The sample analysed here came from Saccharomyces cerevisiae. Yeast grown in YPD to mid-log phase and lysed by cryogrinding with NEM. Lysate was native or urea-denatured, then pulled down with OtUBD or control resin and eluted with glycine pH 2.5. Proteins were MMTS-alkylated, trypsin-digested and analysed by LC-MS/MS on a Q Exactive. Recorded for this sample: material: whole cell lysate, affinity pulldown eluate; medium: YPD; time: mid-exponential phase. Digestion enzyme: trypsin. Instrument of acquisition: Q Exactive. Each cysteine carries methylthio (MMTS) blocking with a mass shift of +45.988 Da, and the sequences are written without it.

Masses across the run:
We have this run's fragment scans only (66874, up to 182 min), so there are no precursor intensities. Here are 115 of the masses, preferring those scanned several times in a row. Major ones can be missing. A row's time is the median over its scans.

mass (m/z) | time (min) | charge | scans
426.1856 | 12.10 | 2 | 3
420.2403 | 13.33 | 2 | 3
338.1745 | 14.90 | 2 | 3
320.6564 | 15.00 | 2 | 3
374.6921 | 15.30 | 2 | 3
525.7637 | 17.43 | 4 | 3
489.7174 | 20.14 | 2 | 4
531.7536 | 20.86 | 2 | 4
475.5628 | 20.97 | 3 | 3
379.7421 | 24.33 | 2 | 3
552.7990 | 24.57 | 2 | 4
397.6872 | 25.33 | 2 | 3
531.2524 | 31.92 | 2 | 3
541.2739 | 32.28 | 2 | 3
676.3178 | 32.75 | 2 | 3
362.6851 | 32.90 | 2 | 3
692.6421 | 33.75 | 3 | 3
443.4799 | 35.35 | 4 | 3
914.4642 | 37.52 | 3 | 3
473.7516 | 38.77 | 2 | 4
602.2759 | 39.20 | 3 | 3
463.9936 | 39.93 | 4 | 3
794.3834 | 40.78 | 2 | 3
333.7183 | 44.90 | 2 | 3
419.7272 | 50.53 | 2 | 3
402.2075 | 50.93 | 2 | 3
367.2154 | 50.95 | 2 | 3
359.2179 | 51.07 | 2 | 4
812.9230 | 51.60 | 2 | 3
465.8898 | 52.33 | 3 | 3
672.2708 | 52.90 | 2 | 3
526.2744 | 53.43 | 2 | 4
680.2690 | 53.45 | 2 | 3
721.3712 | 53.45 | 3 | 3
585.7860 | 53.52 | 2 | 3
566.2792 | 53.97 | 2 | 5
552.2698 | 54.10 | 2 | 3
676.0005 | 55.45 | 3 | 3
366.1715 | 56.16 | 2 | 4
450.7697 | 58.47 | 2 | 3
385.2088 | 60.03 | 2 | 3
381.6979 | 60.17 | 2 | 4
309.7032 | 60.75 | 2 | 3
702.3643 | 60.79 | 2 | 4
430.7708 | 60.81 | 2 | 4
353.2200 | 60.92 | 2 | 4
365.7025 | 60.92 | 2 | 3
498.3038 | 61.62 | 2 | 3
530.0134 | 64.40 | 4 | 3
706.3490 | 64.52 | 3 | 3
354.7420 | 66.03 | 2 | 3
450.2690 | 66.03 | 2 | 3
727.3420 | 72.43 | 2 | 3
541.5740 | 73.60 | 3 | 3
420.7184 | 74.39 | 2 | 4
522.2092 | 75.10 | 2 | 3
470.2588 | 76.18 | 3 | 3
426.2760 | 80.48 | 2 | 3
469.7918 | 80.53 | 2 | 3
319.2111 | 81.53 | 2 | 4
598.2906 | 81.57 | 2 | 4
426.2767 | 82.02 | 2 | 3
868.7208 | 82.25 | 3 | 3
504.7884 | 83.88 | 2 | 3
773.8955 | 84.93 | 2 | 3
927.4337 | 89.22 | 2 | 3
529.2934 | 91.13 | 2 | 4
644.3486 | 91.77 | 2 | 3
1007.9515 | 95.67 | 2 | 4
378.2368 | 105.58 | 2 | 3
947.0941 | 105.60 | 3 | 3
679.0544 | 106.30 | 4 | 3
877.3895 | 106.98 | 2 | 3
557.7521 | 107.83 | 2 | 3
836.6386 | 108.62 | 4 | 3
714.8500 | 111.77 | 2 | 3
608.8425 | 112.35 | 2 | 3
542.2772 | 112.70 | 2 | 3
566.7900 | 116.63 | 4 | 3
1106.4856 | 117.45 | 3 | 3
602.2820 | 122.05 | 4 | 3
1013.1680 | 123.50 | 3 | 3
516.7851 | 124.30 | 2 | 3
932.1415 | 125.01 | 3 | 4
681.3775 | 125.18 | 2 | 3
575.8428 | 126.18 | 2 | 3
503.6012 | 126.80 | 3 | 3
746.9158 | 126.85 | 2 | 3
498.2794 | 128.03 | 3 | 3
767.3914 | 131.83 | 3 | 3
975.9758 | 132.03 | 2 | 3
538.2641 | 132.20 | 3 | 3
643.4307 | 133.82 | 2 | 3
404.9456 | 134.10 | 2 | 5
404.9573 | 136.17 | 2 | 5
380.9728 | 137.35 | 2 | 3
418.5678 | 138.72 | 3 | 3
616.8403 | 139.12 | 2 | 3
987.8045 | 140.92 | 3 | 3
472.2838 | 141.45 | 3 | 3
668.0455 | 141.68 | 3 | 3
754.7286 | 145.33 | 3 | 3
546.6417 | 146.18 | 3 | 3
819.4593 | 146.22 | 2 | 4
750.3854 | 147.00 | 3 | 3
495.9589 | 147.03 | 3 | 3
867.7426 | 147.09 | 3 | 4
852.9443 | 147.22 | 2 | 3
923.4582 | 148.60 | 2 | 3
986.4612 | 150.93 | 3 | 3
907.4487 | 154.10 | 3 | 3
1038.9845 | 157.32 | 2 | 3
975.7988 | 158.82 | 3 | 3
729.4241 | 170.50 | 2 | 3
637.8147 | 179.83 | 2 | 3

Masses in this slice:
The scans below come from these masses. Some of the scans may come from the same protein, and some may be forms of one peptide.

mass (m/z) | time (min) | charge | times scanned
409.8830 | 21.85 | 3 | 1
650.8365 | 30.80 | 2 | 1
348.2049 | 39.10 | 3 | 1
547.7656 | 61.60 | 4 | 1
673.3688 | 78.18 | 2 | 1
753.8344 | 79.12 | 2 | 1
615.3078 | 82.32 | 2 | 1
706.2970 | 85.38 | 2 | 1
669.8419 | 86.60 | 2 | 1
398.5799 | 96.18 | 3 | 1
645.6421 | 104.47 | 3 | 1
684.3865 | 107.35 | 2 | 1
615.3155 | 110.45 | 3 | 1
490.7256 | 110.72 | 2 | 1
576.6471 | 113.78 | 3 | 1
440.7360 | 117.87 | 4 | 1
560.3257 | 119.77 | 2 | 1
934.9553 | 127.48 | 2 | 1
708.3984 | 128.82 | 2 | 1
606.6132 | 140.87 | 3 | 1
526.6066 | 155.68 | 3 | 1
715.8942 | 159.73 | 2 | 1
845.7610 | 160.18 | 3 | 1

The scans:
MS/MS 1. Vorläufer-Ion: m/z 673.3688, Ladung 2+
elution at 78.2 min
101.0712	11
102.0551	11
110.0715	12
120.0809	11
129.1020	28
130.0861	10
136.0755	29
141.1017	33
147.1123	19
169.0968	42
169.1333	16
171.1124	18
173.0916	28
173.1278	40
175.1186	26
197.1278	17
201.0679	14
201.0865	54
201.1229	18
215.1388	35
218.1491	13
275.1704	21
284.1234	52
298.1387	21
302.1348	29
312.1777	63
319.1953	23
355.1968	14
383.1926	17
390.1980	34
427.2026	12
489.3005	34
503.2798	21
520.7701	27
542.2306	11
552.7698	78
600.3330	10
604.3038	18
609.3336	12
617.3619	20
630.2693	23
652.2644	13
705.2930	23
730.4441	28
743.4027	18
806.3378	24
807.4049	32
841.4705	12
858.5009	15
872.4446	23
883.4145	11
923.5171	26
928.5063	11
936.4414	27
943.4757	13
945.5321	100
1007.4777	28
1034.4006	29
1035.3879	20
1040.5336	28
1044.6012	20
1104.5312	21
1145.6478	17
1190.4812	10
Candidate peptides:
- AETVSQLQGLTAK (near certain)
Source protein: Manganese resistance protein MNR2 (MNR2, P35724)
Annotated peaks: 147.1123 is y1 | 218.1491 is y2 | 319.1953 is y3 | 489.3005 is y5 | 617.3619 is y6 | 730.4441 is y7 | 858.5009 is y8 | 945.5321 is y9 | 1044.6012 is y10 | 1145.6478 is y11 | 201.0865 is b2 | 302.1348 is b3 | 129.1020 is y1-H2O | 130.0861 is y1-NH3 | 201.1229 is y2-NH3 | 600.3330 is y6-NH3 | 841.4705 is y8-NH3 | 928.5063 is y9-NH3 | 284.1234 is b3-H2O | 383.1926 is b4-H2O | 173.0916 is a2 | 101.0712 is immonium Q | 102.0551 is immonium E
Probable second peptide in the scan: ELPAEGM[Oxidation]SDLIR (2+), giving 175.1186 is y1 | 807.4049 is y7 | 936.4414 is y8 | 1007.4777 is y9 | 1104.5312 is y10

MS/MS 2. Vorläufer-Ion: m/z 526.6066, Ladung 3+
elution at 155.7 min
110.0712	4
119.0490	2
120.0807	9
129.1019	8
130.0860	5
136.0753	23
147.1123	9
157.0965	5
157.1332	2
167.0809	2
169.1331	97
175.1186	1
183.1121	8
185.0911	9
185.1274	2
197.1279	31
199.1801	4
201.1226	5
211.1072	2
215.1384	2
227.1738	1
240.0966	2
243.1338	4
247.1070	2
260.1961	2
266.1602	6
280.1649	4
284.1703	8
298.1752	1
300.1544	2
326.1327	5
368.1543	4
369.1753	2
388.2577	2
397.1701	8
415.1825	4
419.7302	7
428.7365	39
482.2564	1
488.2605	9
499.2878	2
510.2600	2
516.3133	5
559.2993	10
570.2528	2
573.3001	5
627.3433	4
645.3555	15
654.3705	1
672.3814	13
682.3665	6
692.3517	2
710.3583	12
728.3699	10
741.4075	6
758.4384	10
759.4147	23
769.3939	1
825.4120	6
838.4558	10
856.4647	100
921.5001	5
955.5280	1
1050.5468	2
Candidate peptides:
- EVDAIEYLEQQLK (near certain)
Source protein: Calcium permeable stress-gated cation channel 1 (CSC1, Q06538)
Annotated peaks: 147.1123 is y1 | 260.1961 is y2 | 388.2577 is y3 | 516.3133 is y4 | 645.3555 is y5 | 758.4384 is y6 | 921.5001 is y7 | 1050.5468 is y8 | 415.1825 is b4 | 129.1019 is y1-H2O | 130.0860 is y1-NH3 | 499.2878 is y4-NH3 | 627.3433 is y5-H2O | 741.4075 is y6-NH3 | 211.1072 is b2-H2O | 326.1327 is b3-H2O | 397.1701 is b4-H2O | 510.2600 is b5-H2O | 201.1226 is a2 | 136.0753 is immonium Y

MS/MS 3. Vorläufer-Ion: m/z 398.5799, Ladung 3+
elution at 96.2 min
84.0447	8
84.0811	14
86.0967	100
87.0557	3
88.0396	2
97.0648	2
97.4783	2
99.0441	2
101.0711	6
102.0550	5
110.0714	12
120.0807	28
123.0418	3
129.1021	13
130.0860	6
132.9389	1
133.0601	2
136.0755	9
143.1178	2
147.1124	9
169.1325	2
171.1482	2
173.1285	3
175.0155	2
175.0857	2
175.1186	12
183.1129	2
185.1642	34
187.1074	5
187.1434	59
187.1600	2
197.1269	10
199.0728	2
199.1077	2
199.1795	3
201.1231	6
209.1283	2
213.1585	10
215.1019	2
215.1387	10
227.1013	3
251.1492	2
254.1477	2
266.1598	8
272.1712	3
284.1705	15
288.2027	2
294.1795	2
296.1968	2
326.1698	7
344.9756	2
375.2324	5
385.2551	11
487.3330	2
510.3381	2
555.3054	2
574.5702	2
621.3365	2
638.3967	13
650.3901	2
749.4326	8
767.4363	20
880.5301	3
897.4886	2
Candidate peptides:
- LVTIEGALIHK (near certain)
Source protein: Structural maintenance of chromosomes protein 1 (SMC1, P32908)
Annotated peaks: 147.1124 is y1 | 284.1705 is y2 | 510.3381 is y4 | 638.3967 is y6 | 767.4363 is y7 | 880.5301 is y8 | 294.1795 is y8+++ | 213.1585 is b2 | 129.1021 is y1-H2O | 130.0860 is y1-NH3 | 266.1598 is y2-H2O | 749.4326 is y7-H2O | 296.1968 is b3-H2O | 185.1642 is a2 | 173.1285 is VT-CO internal | 183.1129 is VT-H2O internal | 187.1434 is TI-CO internal | 197.1269 is TI-H2O internal | 201.1231 is VT internal | 215.1387 is TI internal | 251.1492 is IH internal | 84.0447 is immonium E-H2O | 84.0811 is immonium K-NH3 | 86.0967 is immonium L/I | 102.0550 is immonium E | 110.0714 is immonium H

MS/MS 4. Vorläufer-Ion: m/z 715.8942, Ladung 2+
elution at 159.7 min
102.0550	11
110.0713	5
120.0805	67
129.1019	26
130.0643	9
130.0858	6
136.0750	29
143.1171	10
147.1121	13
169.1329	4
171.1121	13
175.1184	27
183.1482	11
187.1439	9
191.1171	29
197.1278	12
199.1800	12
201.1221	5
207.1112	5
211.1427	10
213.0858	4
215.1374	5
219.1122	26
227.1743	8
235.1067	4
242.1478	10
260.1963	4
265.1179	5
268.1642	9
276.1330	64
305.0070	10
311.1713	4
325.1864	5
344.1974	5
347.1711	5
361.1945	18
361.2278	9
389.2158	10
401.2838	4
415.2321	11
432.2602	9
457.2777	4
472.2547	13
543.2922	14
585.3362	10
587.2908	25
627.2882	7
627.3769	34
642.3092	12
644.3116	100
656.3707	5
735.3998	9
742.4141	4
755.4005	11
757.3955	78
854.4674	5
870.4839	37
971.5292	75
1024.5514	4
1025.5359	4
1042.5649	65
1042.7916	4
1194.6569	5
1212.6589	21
Candidate peptides:
- AFGLATILGPEWR (near certain)
Source protein: Elongation factor 1-gamma 2 (TEF4, P36008)
Annotated peaks: 175.1184 is y1 | 361.1945 is y2 | 587.2908 is y4 | 644.3116 is y5 | 757.3955 is y6 | 870.4839 is y7 | 971.5292 is y8 | 1042.5649 is y9 | 1212.6589 is y11 | 219.1122 is b2 | 276.1330 is b3 | 389.2158 is b4 | 627.2882 is y5-NH3 | 1024.5514 is y9-H2O | 1025.5359 is y9-NH3 | 1194.6569 is y11-H2O | 543.2922 is b6-H2O | 656.3707 is b7-H2O | 191.1171 is a2 | 143.1171 is GL-CO internal | 171.1121 is GL internal | 187.1439 is TI-CO internal | 197.1278 is TI-H2O internal | 199.1800 is IL-CO internal | 215.1374 is TI internal | 227.1743 is IL internal | 242.1478 is GLA internal | 268.1642 is LGP internal | 102.0550 is immonium E | 120.0805 is immonium F

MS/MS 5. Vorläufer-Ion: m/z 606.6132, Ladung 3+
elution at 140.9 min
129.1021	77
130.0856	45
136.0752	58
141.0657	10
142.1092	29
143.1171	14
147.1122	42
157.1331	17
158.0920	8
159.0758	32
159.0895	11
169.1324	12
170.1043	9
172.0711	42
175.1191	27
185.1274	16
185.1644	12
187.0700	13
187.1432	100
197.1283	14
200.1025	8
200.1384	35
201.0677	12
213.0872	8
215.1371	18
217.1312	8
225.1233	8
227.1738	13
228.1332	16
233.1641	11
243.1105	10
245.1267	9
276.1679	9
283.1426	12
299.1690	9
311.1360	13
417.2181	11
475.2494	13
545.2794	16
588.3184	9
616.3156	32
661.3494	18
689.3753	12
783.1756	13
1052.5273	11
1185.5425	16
Candidate peptides: unidentified

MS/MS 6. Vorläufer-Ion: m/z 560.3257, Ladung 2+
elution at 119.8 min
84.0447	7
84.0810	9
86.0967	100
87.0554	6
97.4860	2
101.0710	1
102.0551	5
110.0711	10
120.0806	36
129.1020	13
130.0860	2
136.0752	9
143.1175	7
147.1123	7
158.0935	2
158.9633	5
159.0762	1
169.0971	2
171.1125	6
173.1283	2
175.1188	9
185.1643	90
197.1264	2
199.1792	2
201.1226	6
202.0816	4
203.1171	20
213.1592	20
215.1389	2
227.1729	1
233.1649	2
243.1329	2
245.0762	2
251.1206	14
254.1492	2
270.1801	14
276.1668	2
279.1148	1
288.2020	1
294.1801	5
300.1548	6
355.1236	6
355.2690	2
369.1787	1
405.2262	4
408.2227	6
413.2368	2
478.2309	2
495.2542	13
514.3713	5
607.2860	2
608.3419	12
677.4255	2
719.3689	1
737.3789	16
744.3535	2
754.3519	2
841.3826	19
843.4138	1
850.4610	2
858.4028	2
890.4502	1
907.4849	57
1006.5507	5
Candidate peptides:
- LVGLELSNFK (near certain)
Source protein: Structural maintenance of chromosomes protein 1 (SMC1, P32908)
Annotated peaks: 147.1123 is y1 | 294.1801 is y2 | 408.2227 is y3 | 495.2542 is y4 | 608.3419 is y5 | 737.3789 is y6 | 850.4610 is y7 | 907.4849 is y8 | 1006.5507 is y9 | 213.1592 is b2 | 270.1801 is b3 | 129.1020 is y1-H2O | 130.0860 is y1-NH3 | 478.2309 is y4-NH3 | 719.3689 is y6-H2O | 890.4502 is y8-NH3 | 185.1643 is a2 | 143.1175 is GL-CO internal | 171.1125 is GL internal | 173.1283 is LS-CO internal | 201.1226 is LS internal | 202.0816 is SN internal | 215.1389 is LE-CO internal | 243.1329 is LE internal | 300.1548 is GLE internal | 413.2368 is GLEL internal | 84.0447 is immonium E-H2O | 84.0810 is immonium K-NH3 | 86.0967 is immonium L/I | 87.0554 is immonium N | 102.0551 is immonium E | 120.0806 is immonium F

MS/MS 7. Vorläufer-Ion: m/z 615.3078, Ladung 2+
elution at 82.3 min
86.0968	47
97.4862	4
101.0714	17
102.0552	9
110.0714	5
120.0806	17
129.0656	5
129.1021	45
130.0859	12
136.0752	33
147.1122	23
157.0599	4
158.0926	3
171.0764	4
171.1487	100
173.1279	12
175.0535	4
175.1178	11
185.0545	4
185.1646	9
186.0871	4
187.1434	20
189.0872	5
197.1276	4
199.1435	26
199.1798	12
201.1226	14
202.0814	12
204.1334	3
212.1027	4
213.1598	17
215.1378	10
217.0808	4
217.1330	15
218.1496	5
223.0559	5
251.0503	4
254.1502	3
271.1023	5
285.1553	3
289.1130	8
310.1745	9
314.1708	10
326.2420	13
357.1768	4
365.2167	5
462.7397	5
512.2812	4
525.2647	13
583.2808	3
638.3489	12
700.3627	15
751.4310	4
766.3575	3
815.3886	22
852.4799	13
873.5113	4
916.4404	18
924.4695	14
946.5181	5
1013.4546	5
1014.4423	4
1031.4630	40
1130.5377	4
Candidate peptides:
- VVDTN[Deamidated]STFFAK (near certain)
Source protein: Uncharacterized protein YMR178W (YMR178W, Q03219)
Annotated peaks: 147.1122 is y1 | 218.1496 is y2 | 365.2167 is y3 | 512.2812 is y4 | 700.3627 is y6 | 815.3886 is y7 | 916.4404 is y8 | 1031.4630 is y9 | 1130.5377 is y10 | 199.1435 is b2 | 314.1708 is b3 | 129.1021 is y1-H2O | 130.0859 is y1-NH3 | 201.1226 is y2-NH3 | 1013.4546 is y9-H2O | 1014.4423 is y9-NH3 | 171.1487 is a2 | 171.0764 is ST-H2O internal | 189.0872 is ST internal | 217.0808 is DT internal | 120.0806 is immonium F

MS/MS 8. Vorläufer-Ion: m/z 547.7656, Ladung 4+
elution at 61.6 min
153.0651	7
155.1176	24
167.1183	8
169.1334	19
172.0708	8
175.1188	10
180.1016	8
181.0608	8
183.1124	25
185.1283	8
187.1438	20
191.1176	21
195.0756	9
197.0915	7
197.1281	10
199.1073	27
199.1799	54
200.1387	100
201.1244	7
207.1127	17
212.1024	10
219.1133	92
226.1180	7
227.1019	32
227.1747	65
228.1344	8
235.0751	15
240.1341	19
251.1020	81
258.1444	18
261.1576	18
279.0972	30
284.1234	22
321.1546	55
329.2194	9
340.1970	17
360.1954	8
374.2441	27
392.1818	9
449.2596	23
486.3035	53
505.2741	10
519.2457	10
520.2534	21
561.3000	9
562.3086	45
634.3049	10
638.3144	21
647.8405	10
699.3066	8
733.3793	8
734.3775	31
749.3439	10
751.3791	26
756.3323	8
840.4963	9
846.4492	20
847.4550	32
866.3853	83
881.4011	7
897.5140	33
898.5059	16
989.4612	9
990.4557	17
Candidate peptides: no confident match

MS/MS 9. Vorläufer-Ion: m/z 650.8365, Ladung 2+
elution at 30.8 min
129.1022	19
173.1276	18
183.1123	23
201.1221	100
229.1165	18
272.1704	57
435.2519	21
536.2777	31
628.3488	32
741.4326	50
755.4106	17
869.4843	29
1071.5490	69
Candidate peptides:
- EVSDGAINKNPR at M+1 (very likely)
Source protein: Protein SSH4 (SSH4, P32343)
Annotated peaks: 272.1704 is y2 | 628.3488 is y5 | 741.4326 is y6 | 869.4843 is y8 | 435.2519 is y8++ | 1071.5490 is y10 | 536.2777 is y10++ | 229.1165 is b2 | 201.1221 is a2

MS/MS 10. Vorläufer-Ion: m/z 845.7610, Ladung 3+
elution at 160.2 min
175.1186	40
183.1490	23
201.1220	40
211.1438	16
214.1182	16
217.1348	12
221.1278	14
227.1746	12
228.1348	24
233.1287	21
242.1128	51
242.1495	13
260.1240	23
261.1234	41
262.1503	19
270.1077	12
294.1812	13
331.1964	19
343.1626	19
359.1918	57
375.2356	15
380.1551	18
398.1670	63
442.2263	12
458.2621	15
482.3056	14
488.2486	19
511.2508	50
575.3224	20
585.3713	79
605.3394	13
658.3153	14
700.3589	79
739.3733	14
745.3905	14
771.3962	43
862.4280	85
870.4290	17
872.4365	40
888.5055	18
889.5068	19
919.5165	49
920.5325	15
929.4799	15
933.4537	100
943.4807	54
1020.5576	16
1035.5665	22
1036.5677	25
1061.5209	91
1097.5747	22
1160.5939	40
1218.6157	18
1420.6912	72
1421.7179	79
Candidate peptides:
- TSAVVFPGGADLPYVQACQPIISR (near certain)
Source protein: Biotin--protein ligase (BPL1, P48445)
Annotated peaks: 175.1186 is y1 | 262.1503 is y2 | 375.2356 is y3 | 585.3713 is y5 | 862.4280 is y7 | 933.4537 is y8 | 1061.5209 is y9 | 1160.5939 is y10 | 1420.6912 is y12 | 260.1240 is b3 | 359.1918 is b4 | 458.2621 is b5 | 242.1128 is b3-H2O | 1097.5747 is b12-H2O | 331.1964 is a4 | 183.1490 is LP-CO internal | 201.1220 is IS internal | 211.1438 is LP internal | 227.1746 is II internal | 228.1348 is VQ internal | 233.1287 is PY-CO internal | 261.1234 is PY internal | 398.1670 is PGGAD internal | 488.2486 is PYVQ internal | 511.2508 is PGGADL internal

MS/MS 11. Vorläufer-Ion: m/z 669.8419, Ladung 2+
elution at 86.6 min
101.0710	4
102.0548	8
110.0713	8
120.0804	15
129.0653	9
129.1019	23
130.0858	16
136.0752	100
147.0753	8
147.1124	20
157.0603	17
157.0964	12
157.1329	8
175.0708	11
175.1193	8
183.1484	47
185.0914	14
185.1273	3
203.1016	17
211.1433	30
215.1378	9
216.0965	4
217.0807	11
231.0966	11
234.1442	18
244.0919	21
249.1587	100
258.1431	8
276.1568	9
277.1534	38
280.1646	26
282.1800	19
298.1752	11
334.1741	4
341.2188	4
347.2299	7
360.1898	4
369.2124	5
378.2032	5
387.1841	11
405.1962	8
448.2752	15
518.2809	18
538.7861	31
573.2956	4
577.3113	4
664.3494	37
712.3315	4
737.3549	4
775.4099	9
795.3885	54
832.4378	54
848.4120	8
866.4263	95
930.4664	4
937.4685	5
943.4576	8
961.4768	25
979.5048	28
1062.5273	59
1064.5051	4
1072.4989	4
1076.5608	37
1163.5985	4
Candidate peptides:
- YLTEGGSILEEK (near certain)
Source protein: Structural maintenance of chromosomes protein 1 (SMC1, P32908)
Annotated peaks: 147.1124 is y1 | 276.1568 is y2 | 405.1962 is y3 | 518.2809 is y4 | 775.4099 is y7 | 832.4378 is y8 | 961.4768 is y9 | 1062.5273 is y10 | 277.1534 is b2 | 378.2032 is b3 | 129.1019 is y1-H2O | 130.0858 is y1-NH3 | 258.1431 is y2-H2O | 387.1841 is y3-H2O | 360.1898 is b3-H2O | 249.1587 is a2 | 203.1016 is TE-CO internal | 215.1378 is LT internal | 231.0966 is TE internal | 244.0919 is EGG internal | 102.0548 is immonium E | 136.0752 is immonium Y

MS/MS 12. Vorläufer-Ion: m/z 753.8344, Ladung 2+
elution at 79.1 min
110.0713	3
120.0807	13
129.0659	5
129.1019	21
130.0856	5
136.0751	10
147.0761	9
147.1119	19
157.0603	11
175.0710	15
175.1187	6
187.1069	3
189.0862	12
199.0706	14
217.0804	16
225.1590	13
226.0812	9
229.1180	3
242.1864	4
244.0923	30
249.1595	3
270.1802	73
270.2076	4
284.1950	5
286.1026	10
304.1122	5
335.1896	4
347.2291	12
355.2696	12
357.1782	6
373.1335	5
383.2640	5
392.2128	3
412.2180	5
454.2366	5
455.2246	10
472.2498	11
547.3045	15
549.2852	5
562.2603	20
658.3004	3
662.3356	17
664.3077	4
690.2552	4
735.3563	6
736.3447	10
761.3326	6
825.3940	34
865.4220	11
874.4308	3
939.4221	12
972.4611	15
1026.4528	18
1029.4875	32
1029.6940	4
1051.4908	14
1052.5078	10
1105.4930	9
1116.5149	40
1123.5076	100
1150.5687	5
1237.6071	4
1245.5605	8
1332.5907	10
Candidate peptides:
- SSSESGFYDAESLK (near certain)
Source protein: eIF-2-alpha kinase GCN2 (GCN2, P15442)
Annotated peaks: 147.1119 is y1 | 347.2291 is y3 | 547.3045 is y5 | 662.3356 is y6 | 825.3940 is y7 | 972.4611 is y8 | 1029.4875 is y9 | 1116.5149 is y10 | 1245.5605 is y11 | 1332.5907 is y12 | 175.0710 is b2 | 129.1019 is y1-H2O | 130.0856 is y1-NH3 | 242.1864 is y2-H2O | 157.0603 is b2-H2O | 244.0923 is b3-H2O | 373.1335 is b4-H2O | 147.0761 is a2 | 286.1026 is SSE-H2O internal | 304.1122 is SSE internal | 120.0807 is immonium F | 136.0751 is immonium Y

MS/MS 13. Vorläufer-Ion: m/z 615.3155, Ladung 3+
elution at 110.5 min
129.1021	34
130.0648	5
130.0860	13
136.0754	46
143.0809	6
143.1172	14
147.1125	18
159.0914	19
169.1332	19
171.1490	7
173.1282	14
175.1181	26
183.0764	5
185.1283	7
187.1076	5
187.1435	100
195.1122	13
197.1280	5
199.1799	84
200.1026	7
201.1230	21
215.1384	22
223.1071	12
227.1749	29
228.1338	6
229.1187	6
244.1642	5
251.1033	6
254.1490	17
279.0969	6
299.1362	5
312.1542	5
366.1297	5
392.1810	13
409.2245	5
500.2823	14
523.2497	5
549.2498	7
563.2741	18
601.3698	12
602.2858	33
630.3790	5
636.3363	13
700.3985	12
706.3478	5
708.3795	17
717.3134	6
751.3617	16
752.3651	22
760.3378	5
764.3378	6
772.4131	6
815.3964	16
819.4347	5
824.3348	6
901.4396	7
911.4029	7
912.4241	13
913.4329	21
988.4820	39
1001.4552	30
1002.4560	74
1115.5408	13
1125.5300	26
Candidate peptides:
- TLYDLIHSENLNQQR (very likely)
Source protein: eIF-2-alpha kinase GCN2 (GCN2, P15442)
Annotated peaks: 175.1181 is y1 | 772.4131 is y6 | 901.4396 is y7 | 988.4820 is y8 | 1125.5300 is y9 | 563.2741 is y9++ | 815.3964 is y13++ | 215.1384 is b2 | 197.1280 is b2-H2O | 187.1435 is a2 | 392.1810 is LYD internal | 136.0754 is immonium Y

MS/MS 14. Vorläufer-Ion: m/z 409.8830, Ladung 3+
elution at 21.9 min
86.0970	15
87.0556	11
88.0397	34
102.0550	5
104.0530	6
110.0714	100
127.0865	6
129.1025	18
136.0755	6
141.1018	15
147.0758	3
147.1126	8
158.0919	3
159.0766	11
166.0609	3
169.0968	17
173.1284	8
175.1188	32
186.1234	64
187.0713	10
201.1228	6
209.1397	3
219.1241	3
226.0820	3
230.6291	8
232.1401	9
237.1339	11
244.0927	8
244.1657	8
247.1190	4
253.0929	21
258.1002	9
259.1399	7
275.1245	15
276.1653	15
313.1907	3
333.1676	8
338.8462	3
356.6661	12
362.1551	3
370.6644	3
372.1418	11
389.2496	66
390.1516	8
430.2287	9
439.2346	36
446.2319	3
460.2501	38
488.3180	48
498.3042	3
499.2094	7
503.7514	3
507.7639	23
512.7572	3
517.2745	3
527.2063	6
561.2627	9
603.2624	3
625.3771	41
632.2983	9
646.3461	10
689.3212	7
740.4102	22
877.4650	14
Candidate peptides:
- NVHHDHVLTR (near certain)
Source protein: Sterol esterase 1 (YEH1, Q07804)
Annotated peaks: 175.1188 is y1 | 276.1653 is y2 | 389.2496 is y3 | 488.3180 is y4 | 625.3771 is y5 | 313.1907 is y5++ | 740.4102 is y6 | 877.4650 is y7 | 439.2346 is y7++ | 507.7639 is y8++ | 338.8462 is y8+++ | 603.2624 is b5 | 370.6644 is b6++ | 158.0919 is y1-NH3 | 259.1399 is y2-NH3 | 430.2287 is y7-H2O++ | 333.1676 is b3-H2O | 362.1551 is b6-NH3++ | 87.0556 is a1 | 186.1234 is a2 | 209.1397 is VH-CO internal | 237.1339 is VH internal | 253.0929 is HD internal | 275.1245 is HH internal | 390.1516 is HHD internal | 527.2063 is HHDH internal | 86.0970 is immonium L/I | 88.0397 is immonium D | 110.0714 is immonium H

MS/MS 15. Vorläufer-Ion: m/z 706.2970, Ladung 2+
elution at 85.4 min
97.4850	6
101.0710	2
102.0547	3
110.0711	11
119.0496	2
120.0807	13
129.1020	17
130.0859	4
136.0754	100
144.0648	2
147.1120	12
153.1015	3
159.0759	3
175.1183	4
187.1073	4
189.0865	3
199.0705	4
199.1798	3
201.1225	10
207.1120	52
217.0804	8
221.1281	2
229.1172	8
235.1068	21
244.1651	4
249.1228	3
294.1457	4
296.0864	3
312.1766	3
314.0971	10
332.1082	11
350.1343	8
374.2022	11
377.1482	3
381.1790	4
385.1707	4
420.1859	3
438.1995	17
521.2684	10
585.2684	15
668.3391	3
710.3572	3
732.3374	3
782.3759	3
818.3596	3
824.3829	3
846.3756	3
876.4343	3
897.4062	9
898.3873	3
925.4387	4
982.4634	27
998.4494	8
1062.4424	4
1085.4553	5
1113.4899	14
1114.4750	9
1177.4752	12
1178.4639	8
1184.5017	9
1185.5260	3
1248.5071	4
Candidate peptides:
- YADTDNFFGSM[Oxidation]K (near certain)
Source protein: Protein SSH4 (SSH4, P32343)
Annotated peaks: 147.1120 is y1 | 294.1457 is y2 | 381.1790 is y3 | 438.1995 is y4 | 585.2684 is y5 | 732.3374 is y6 | 846.3756 is y7 | 1062.4424 is y9 | 1177.4752 is y10 | 1248.5071 is y11 | 235.1068 is b2 | 350.1343 is b3 | 129.1020 is y1-H2O | 130.0859 is y1-NH3 | 374.2022 is y4-CH4SO | 420.1859 is y4-H2O | 521.2684 is y5-CH4SO | 668.3391 is y6-CH4SO | 782.3759 is y7-CH4SO | 897.4062 is y8-CH4SO | 998.4494 is y9-CH4SO | 207.1120 is a2 | 189.0865 is DT-CO internal | 199.0705 is DT-H2O internal | 217.0804 is DT internal | 314.0971 is DTD-H2O internal | 332.1082 is DTD internal | 120.0807 is immonium F | 136.0754 is immonium Y

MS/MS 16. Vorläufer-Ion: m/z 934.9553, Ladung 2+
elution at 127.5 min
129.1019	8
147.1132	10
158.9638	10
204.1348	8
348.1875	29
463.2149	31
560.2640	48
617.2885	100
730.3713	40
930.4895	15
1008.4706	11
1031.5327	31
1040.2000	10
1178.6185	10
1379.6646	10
Candidate peptides:
- VGFGESNFTSIIGPN[Deamidated]GSGK (near certain)
Source protein: Structural maintenance of chromosomes protein 1 (SMC1, P32908)
Annotated peaks: 147.1132 is y1 | 204.1348 is y2 | 348.1875 is y4 | 463.2149 is y5 | 560.2640 is y6 | 617.2885 is y7 | 730.3713 is y8 | 930.4895 is y10 | 1031.5327 is y11 | 1178.6185 is y12 | 1379.6646 is y14 | 129.1019 is a2

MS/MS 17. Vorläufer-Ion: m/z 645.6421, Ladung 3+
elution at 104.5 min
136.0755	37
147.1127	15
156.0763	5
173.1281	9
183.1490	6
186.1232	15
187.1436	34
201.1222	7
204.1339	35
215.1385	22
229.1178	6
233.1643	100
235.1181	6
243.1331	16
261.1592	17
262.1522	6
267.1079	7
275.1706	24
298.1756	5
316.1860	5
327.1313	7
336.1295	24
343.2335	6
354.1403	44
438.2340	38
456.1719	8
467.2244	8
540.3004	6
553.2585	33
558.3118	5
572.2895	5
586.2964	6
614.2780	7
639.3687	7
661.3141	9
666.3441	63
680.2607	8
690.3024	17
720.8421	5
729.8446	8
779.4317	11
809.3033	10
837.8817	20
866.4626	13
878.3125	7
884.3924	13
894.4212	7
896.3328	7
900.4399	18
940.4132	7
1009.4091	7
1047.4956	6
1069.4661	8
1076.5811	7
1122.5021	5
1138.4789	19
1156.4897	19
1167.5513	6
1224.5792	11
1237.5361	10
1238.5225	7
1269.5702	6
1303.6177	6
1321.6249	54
Candidate peptides:
- FLSEHPGGDESILDYAGK (near certain)
Source protein: Ceramide very long chain fatty acid hydroxylase SCS7 (SCS7, Q03529)
Annotated peaks: 147.1127 is y1 | 204.1339 is y2 | 275.1706 is y3 | 438.2340 is y4 | 553.2585 is y5 | 666.3441 is y6 | 779.4317 is y7 | 866.4626 is y8 | 1167.5513 is y11 | 1224.5792 is y12 | 1321.6249 is y13 | 661.3141 is y13++ | 729.8446 is y14++ | 837.8817 is y16++ | 894.4212 is y17++ | 261.1592 is b2 | 940.4132 is b9 | 1069.4661 is b10 | 1156.4897 is b11 | 1269.5702 is b12 | 186.1232 is y2-H2O | 1303.6177 is y13-H2O | 720.8421 is y14-H2O++ | 1138.4789 is b11-H2O | 233.1643 is a2 | 173.1281 is LS-CO internal | 201.1222 is LS internal | 229.1178 is LD internal | 235.1181 is HP internal | 267.1079 is EH internal | 327.1313 is PGGD internal | 336.1295 is SEH-H2O internal | 354.1403 is SEH internal | 456.1719 is PGGDE internal | 467.2244 is LSEH internal | 136.0755 is immonium Y

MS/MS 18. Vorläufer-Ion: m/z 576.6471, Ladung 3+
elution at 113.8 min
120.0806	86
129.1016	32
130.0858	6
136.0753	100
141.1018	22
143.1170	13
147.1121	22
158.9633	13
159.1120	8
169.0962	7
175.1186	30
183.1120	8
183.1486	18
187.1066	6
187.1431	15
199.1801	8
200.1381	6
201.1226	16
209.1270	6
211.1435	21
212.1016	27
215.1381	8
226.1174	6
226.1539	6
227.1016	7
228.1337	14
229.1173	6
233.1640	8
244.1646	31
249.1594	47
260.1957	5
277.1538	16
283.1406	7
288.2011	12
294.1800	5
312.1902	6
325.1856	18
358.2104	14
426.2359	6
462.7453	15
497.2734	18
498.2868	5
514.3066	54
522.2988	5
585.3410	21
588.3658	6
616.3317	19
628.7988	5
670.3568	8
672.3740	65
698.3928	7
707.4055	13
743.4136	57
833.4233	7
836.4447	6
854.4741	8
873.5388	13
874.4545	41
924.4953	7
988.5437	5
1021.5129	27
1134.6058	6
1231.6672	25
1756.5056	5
Candidate peptides:
- APNLTPLFMASAPNKR (near certain)
Source protein: Biotin--protein ligase (BPL1, P48445)
Annotated peaks: 175.1186 is y1 | 514.3066 is y4 | 585.3410 is y5 | 672.3740 is y6 | 743.4136 is y7 | 874.4545 is y8 | 1021.5129 is y9 | 1134.6058 is y10 | 1231.6672 is y11 | 616.3317 is y11++ | 169.0962 is b2 | 283.1406 is b3 | 497.2734 is b5 | 707.4055 is b7 | 854.4741 is b8 | 141.1018 is a2 | 183.1486 is PL-CO internal | 187.1431 is LT-CO internal | 200.1381 is NL-CO internal | 211.1435 is PL internal | 212.1016 is PN internal | 215.1381 is LT internal | 228.1337 is NL internal | 294.1800 is LTP-H2O internal | 312.1902 is LTP internal | 325.1856 is PNL internal | 358.2104 is PLF internal | 426.2359 is PNLT internal | 120.0806 is immonium F

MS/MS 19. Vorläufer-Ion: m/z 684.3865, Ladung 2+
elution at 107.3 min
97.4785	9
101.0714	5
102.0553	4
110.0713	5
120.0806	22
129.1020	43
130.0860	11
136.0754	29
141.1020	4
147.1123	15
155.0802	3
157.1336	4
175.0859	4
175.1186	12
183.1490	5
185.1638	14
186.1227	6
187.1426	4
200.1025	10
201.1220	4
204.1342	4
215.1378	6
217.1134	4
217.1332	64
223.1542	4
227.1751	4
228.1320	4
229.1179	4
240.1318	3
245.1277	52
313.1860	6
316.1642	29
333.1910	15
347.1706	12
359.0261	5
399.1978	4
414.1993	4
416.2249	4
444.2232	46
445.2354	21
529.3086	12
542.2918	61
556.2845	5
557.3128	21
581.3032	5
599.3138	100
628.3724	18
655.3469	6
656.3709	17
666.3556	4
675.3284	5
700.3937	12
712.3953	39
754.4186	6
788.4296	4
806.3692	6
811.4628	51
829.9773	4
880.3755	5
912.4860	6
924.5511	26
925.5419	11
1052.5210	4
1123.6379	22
Candidate peptides:
- PFAQIVIGPPGSGK (near certain)
Source protein: GPN-loop GTPase 2 (GPN2, Q08726)
Annotated peaks: 147.1123 is y1 | 204.1342 is y2 | 445.2354 is y5 | 542.2918 is y6 | 599.3138 is y7 | 712.3953 is y8 | 811.4628 is y9 | 924.5511 is y10 | 1123.6379 is y12 | 245.1277 is b2 | 316.1642 is b3 | 444.2232 is b4 | 557.3128 is b5 | 656.3709 is b6 | 129.1020 is y1-H2O | 130.0860 is y1-NH3 | 186.1227 is y2-H2O | 581.3032 is y7-H2O | 217.1332 is a2 | 416.2249 is a4 | 529.3086 is a5 | 155.0802 is GP internal | 200.1025 is AQ internal | 313.1860 is AQI internal | 347.1706 is FAQ internal | 101.0714 is immonium Q | 120.0806 is immonium F

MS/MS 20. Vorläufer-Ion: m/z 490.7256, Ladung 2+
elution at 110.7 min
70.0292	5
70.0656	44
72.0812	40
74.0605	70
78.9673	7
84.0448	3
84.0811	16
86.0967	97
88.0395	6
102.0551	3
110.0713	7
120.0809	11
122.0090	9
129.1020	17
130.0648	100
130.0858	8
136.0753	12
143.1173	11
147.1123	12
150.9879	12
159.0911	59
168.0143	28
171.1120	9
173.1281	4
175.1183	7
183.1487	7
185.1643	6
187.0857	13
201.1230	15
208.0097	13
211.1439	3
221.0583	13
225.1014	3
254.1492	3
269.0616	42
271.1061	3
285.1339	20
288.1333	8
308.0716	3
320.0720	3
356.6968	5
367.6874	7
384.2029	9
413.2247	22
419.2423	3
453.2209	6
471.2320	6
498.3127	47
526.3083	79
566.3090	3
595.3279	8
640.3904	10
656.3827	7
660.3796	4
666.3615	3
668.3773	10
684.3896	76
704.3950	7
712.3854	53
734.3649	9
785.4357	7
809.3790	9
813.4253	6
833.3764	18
Candidate peptides:
- RGAAGIWTC (very likely)
Source protein: Large ribosomal subunit protein eL43A (RPL43A, P0CX25)
Annotated peaks: 168.0143 is y1 | 269.0616 is y2 | 413.2247 is b5 | 526.3083 is b6 | 712.3854 is b7 | 356.6968 is b7++ | 498.3127 is a6 | 684.3896 is a7 | 74.0605 is immonium T | 86.0967 is immonium L/I | 159.0911 is immonium W

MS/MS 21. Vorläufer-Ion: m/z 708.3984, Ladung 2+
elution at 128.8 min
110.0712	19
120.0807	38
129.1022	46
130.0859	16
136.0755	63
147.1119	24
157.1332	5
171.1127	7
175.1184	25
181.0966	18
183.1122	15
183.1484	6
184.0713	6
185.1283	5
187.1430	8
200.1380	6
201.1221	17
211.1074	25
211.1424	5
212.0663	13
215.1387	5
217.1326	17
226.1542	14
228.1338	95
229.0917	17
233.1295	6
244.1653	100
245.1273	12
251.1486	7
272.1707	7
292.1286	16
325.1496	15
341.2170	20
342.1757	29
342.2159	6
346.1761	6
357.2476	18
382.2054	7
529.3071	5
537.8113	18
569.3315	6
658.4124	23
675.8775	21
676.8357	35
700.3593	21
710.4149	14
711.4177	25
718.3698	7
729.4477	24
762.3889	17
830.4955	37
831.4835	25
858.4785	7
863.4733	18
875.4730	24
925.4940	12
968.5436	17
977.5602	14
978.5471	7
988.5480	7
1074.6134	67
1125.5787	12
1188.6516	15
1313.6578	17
Candidate peptides:
- INNPFTASTLLPK (near certain)
Source protein: Protein SSH4 (SSH4, P32343)
Annotated peaks: 147.1119 is y1 | 244.1653 is y2 | 357.2476 is y3 | 658.4124 is y6 | 729.4477 is y7 | 830.4955 is y8 | 977.5602 is y9 | 1074.6134 is y10 | 537.8113 is y10++ | 1188.6516 is y11 | 228.1338 is b2 | 342.1757 is b3 | 129.1022 is y1-H2O | 130.0859 is y1-NH3 | 226.1542 is y2-H2O | 211.1074 is b2-NH3 | 325.1496 is b3-NH3 | 200.1380 is a2 | 183.1484 is LP-CO internal | 187.1430 is TL-CO internal | 211.1424 is LP internal | 215.1387 is TL internal | 217.1326 is PF-CO internal | 229.0917 is NN internal | 245.1273 is PF internal | 346.1761 is PFT internal | 120.0807 is immonium F

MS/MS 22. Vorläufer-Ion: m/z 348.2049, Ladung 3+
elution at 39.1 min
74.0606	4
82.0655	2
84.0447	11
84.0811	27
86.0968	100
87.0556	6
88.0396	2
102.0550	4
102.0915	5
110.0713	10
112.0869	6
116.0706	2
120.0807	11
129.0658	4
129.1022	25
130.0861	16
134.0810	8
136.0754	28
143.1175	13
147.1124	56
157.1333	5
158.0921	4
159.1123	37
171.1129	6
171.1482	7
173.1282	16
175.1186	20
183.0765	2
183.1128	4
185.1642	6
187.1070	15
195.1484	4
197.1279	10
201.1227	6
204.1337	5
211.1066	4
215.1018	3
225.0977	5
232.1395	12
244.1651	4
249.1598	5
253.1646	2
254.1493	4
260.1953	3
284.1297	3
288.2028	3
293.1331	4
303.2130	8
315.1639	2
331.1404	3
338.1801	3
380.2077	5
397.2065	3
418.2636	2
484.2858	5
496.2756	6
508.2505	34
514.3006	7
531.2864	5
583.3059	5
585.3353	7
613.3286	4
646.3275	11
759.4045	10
Candidate peptides:
- IAVLNNDKR (near certain)
Source protein: Structural maintenance of chromosomes protein 1 (SMC1, P32908)
Annotated peaks: 175.1186 is y1 | 303.2130 is y2 | 646.3275 is y5 | 759.4045 is y6 | 380.2077 is y6++ | 158.0921 is y1-NH3 | 157.1333 is a2 | 84.0811 is immonium K-NH3 | 86.0968 is immonium L/I | 87.0556 is immonium N | 88.0396 is immonium D | 112.0869 is immonium R-NH3

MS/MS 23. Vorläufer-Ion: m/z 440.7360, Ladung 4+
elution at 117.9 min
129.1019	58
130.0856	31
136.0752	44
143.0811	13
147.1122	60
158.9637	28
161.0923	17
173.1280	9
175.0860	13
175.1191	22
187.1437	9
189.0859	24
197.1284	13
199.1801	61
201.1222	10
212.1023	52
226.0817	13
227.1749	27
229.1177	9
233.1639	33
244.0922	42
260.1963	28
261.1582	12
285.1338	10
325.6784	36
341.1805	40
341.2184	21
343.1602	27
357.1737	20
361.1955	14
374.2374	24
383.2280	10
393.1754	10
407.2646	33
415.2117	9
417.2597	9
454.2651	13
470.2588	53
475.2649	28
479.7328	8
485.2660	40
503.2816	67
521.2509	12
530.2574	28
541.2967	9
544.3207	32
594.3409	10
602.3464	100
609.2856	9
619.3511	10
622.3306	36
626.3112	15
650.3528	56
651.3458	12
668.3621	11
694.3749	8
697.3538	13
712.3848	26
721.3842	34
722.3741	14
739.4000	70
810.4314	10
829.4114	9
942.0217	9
Candidate peptides:
- STDKHFLETVVENLK (near certain)
Source protein: Biotin--protein ligase (BPL1, P48445)
Annotated peaks: 147.1122 is y1 | 260.1963 is y2 | 374.2374 is y3 | 503.2816 is y4 | 602.3464 is y5 | 189.0859 is b2 | 285.1338 is b5++ | 829.4114 is b7 | 415.2117 is b7++ | 479.7328 is b8++ | 530.2574 is b9++ | 129.1019 is y1-H2O | 130.0856 is y1-NH3 | 485.2660 is y4-H2O | 521.2509 is b9-H2O++ | 161.0923 is a2 | 343.1602 is VEN internal | 357.1737 is ENL internal

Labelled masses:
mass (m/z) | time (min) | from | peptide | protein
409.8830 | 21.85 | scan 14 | NVHHDHVLTR | YEH1
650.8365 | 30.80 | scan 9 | EVSDGAINKNPR at M+1 | SSH4
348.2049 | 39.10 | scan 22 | IAVLNNDKR | SMC1
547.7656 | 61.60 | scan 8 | unlabelled | -
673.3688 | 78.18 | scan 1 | AETVSQLQGLTAK | MNR2
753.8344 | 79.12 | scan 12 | SSSESGFYDAESLK | GCN2
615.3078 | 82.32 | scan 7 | VVDTN[Deamidated]STFFAK | YMR178W
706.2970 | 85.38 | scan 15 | YADTDNFFGSM[Oxidation]K | SSH4
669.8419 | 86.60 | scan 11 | YLTEGGSILEEK | SMC1
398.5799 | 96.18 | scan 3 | LVTIEGALIHK | SMC1
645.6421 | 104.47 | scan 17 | FLSEHPGGDESILDYAGK | SCS7
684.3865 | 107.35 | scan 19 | PFAQIVIGPPGSGK | GPN2
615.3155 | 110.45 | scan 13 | TLYDLIHSENLNQQR | GCN2
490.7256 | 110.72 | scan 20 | RGAAGIWTC | RPL43A
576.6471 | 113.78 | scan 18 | APNLTPLFMASAPNKR | BPL1
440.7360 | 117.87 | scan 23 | STDKHFLETVVENLK | BPL1
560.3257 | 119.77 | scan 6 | LVGLELSNFK | SMC1
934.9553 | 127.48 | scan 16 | VGFGESNFTSIIGPN[Deamidated]GSGK | SMC1
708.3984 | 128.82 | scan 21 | INNPFTASTLLPK | SSH4
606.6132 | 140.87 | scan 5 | unlabelled | -
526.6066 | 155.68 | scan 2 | EVDAIEYLEQQLK | CSC1
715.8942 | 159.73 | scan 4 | AFGLATILGPEWR | TEF4
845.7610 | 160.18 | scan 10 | TSAVVFPGGADLPYVQACQPIISR | BPL1

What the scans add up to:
- Scans 3, 6, 11, 16 and 22: 5 peptides of Structural maintenance of chromosomes protein 1 (SMC1, P32908). These scans cover residues 4-13, 21-39, 395-415 and 651-661 of its 1225 residues.
- Scans 9, 15 and 21: 3 peptides of Protein SSH4 (SSH4, P32343). These scans cover residues 280-292, 450-461 and 545-556 of its 579 residues.
- Scans 10, 18 and 23: 3 peptides of Biotin--protein ligase (BPL1, P48445). These scans cover residues 50-73, 226-240 and 270-285 of its 690 residues.
- Scans 12 and 13: 2 peptides of eIF-2-alpha kinase GCN2 (GCN2, P15442). These scans cover residues 795-809 and 1145-1158 of its 1659 residues.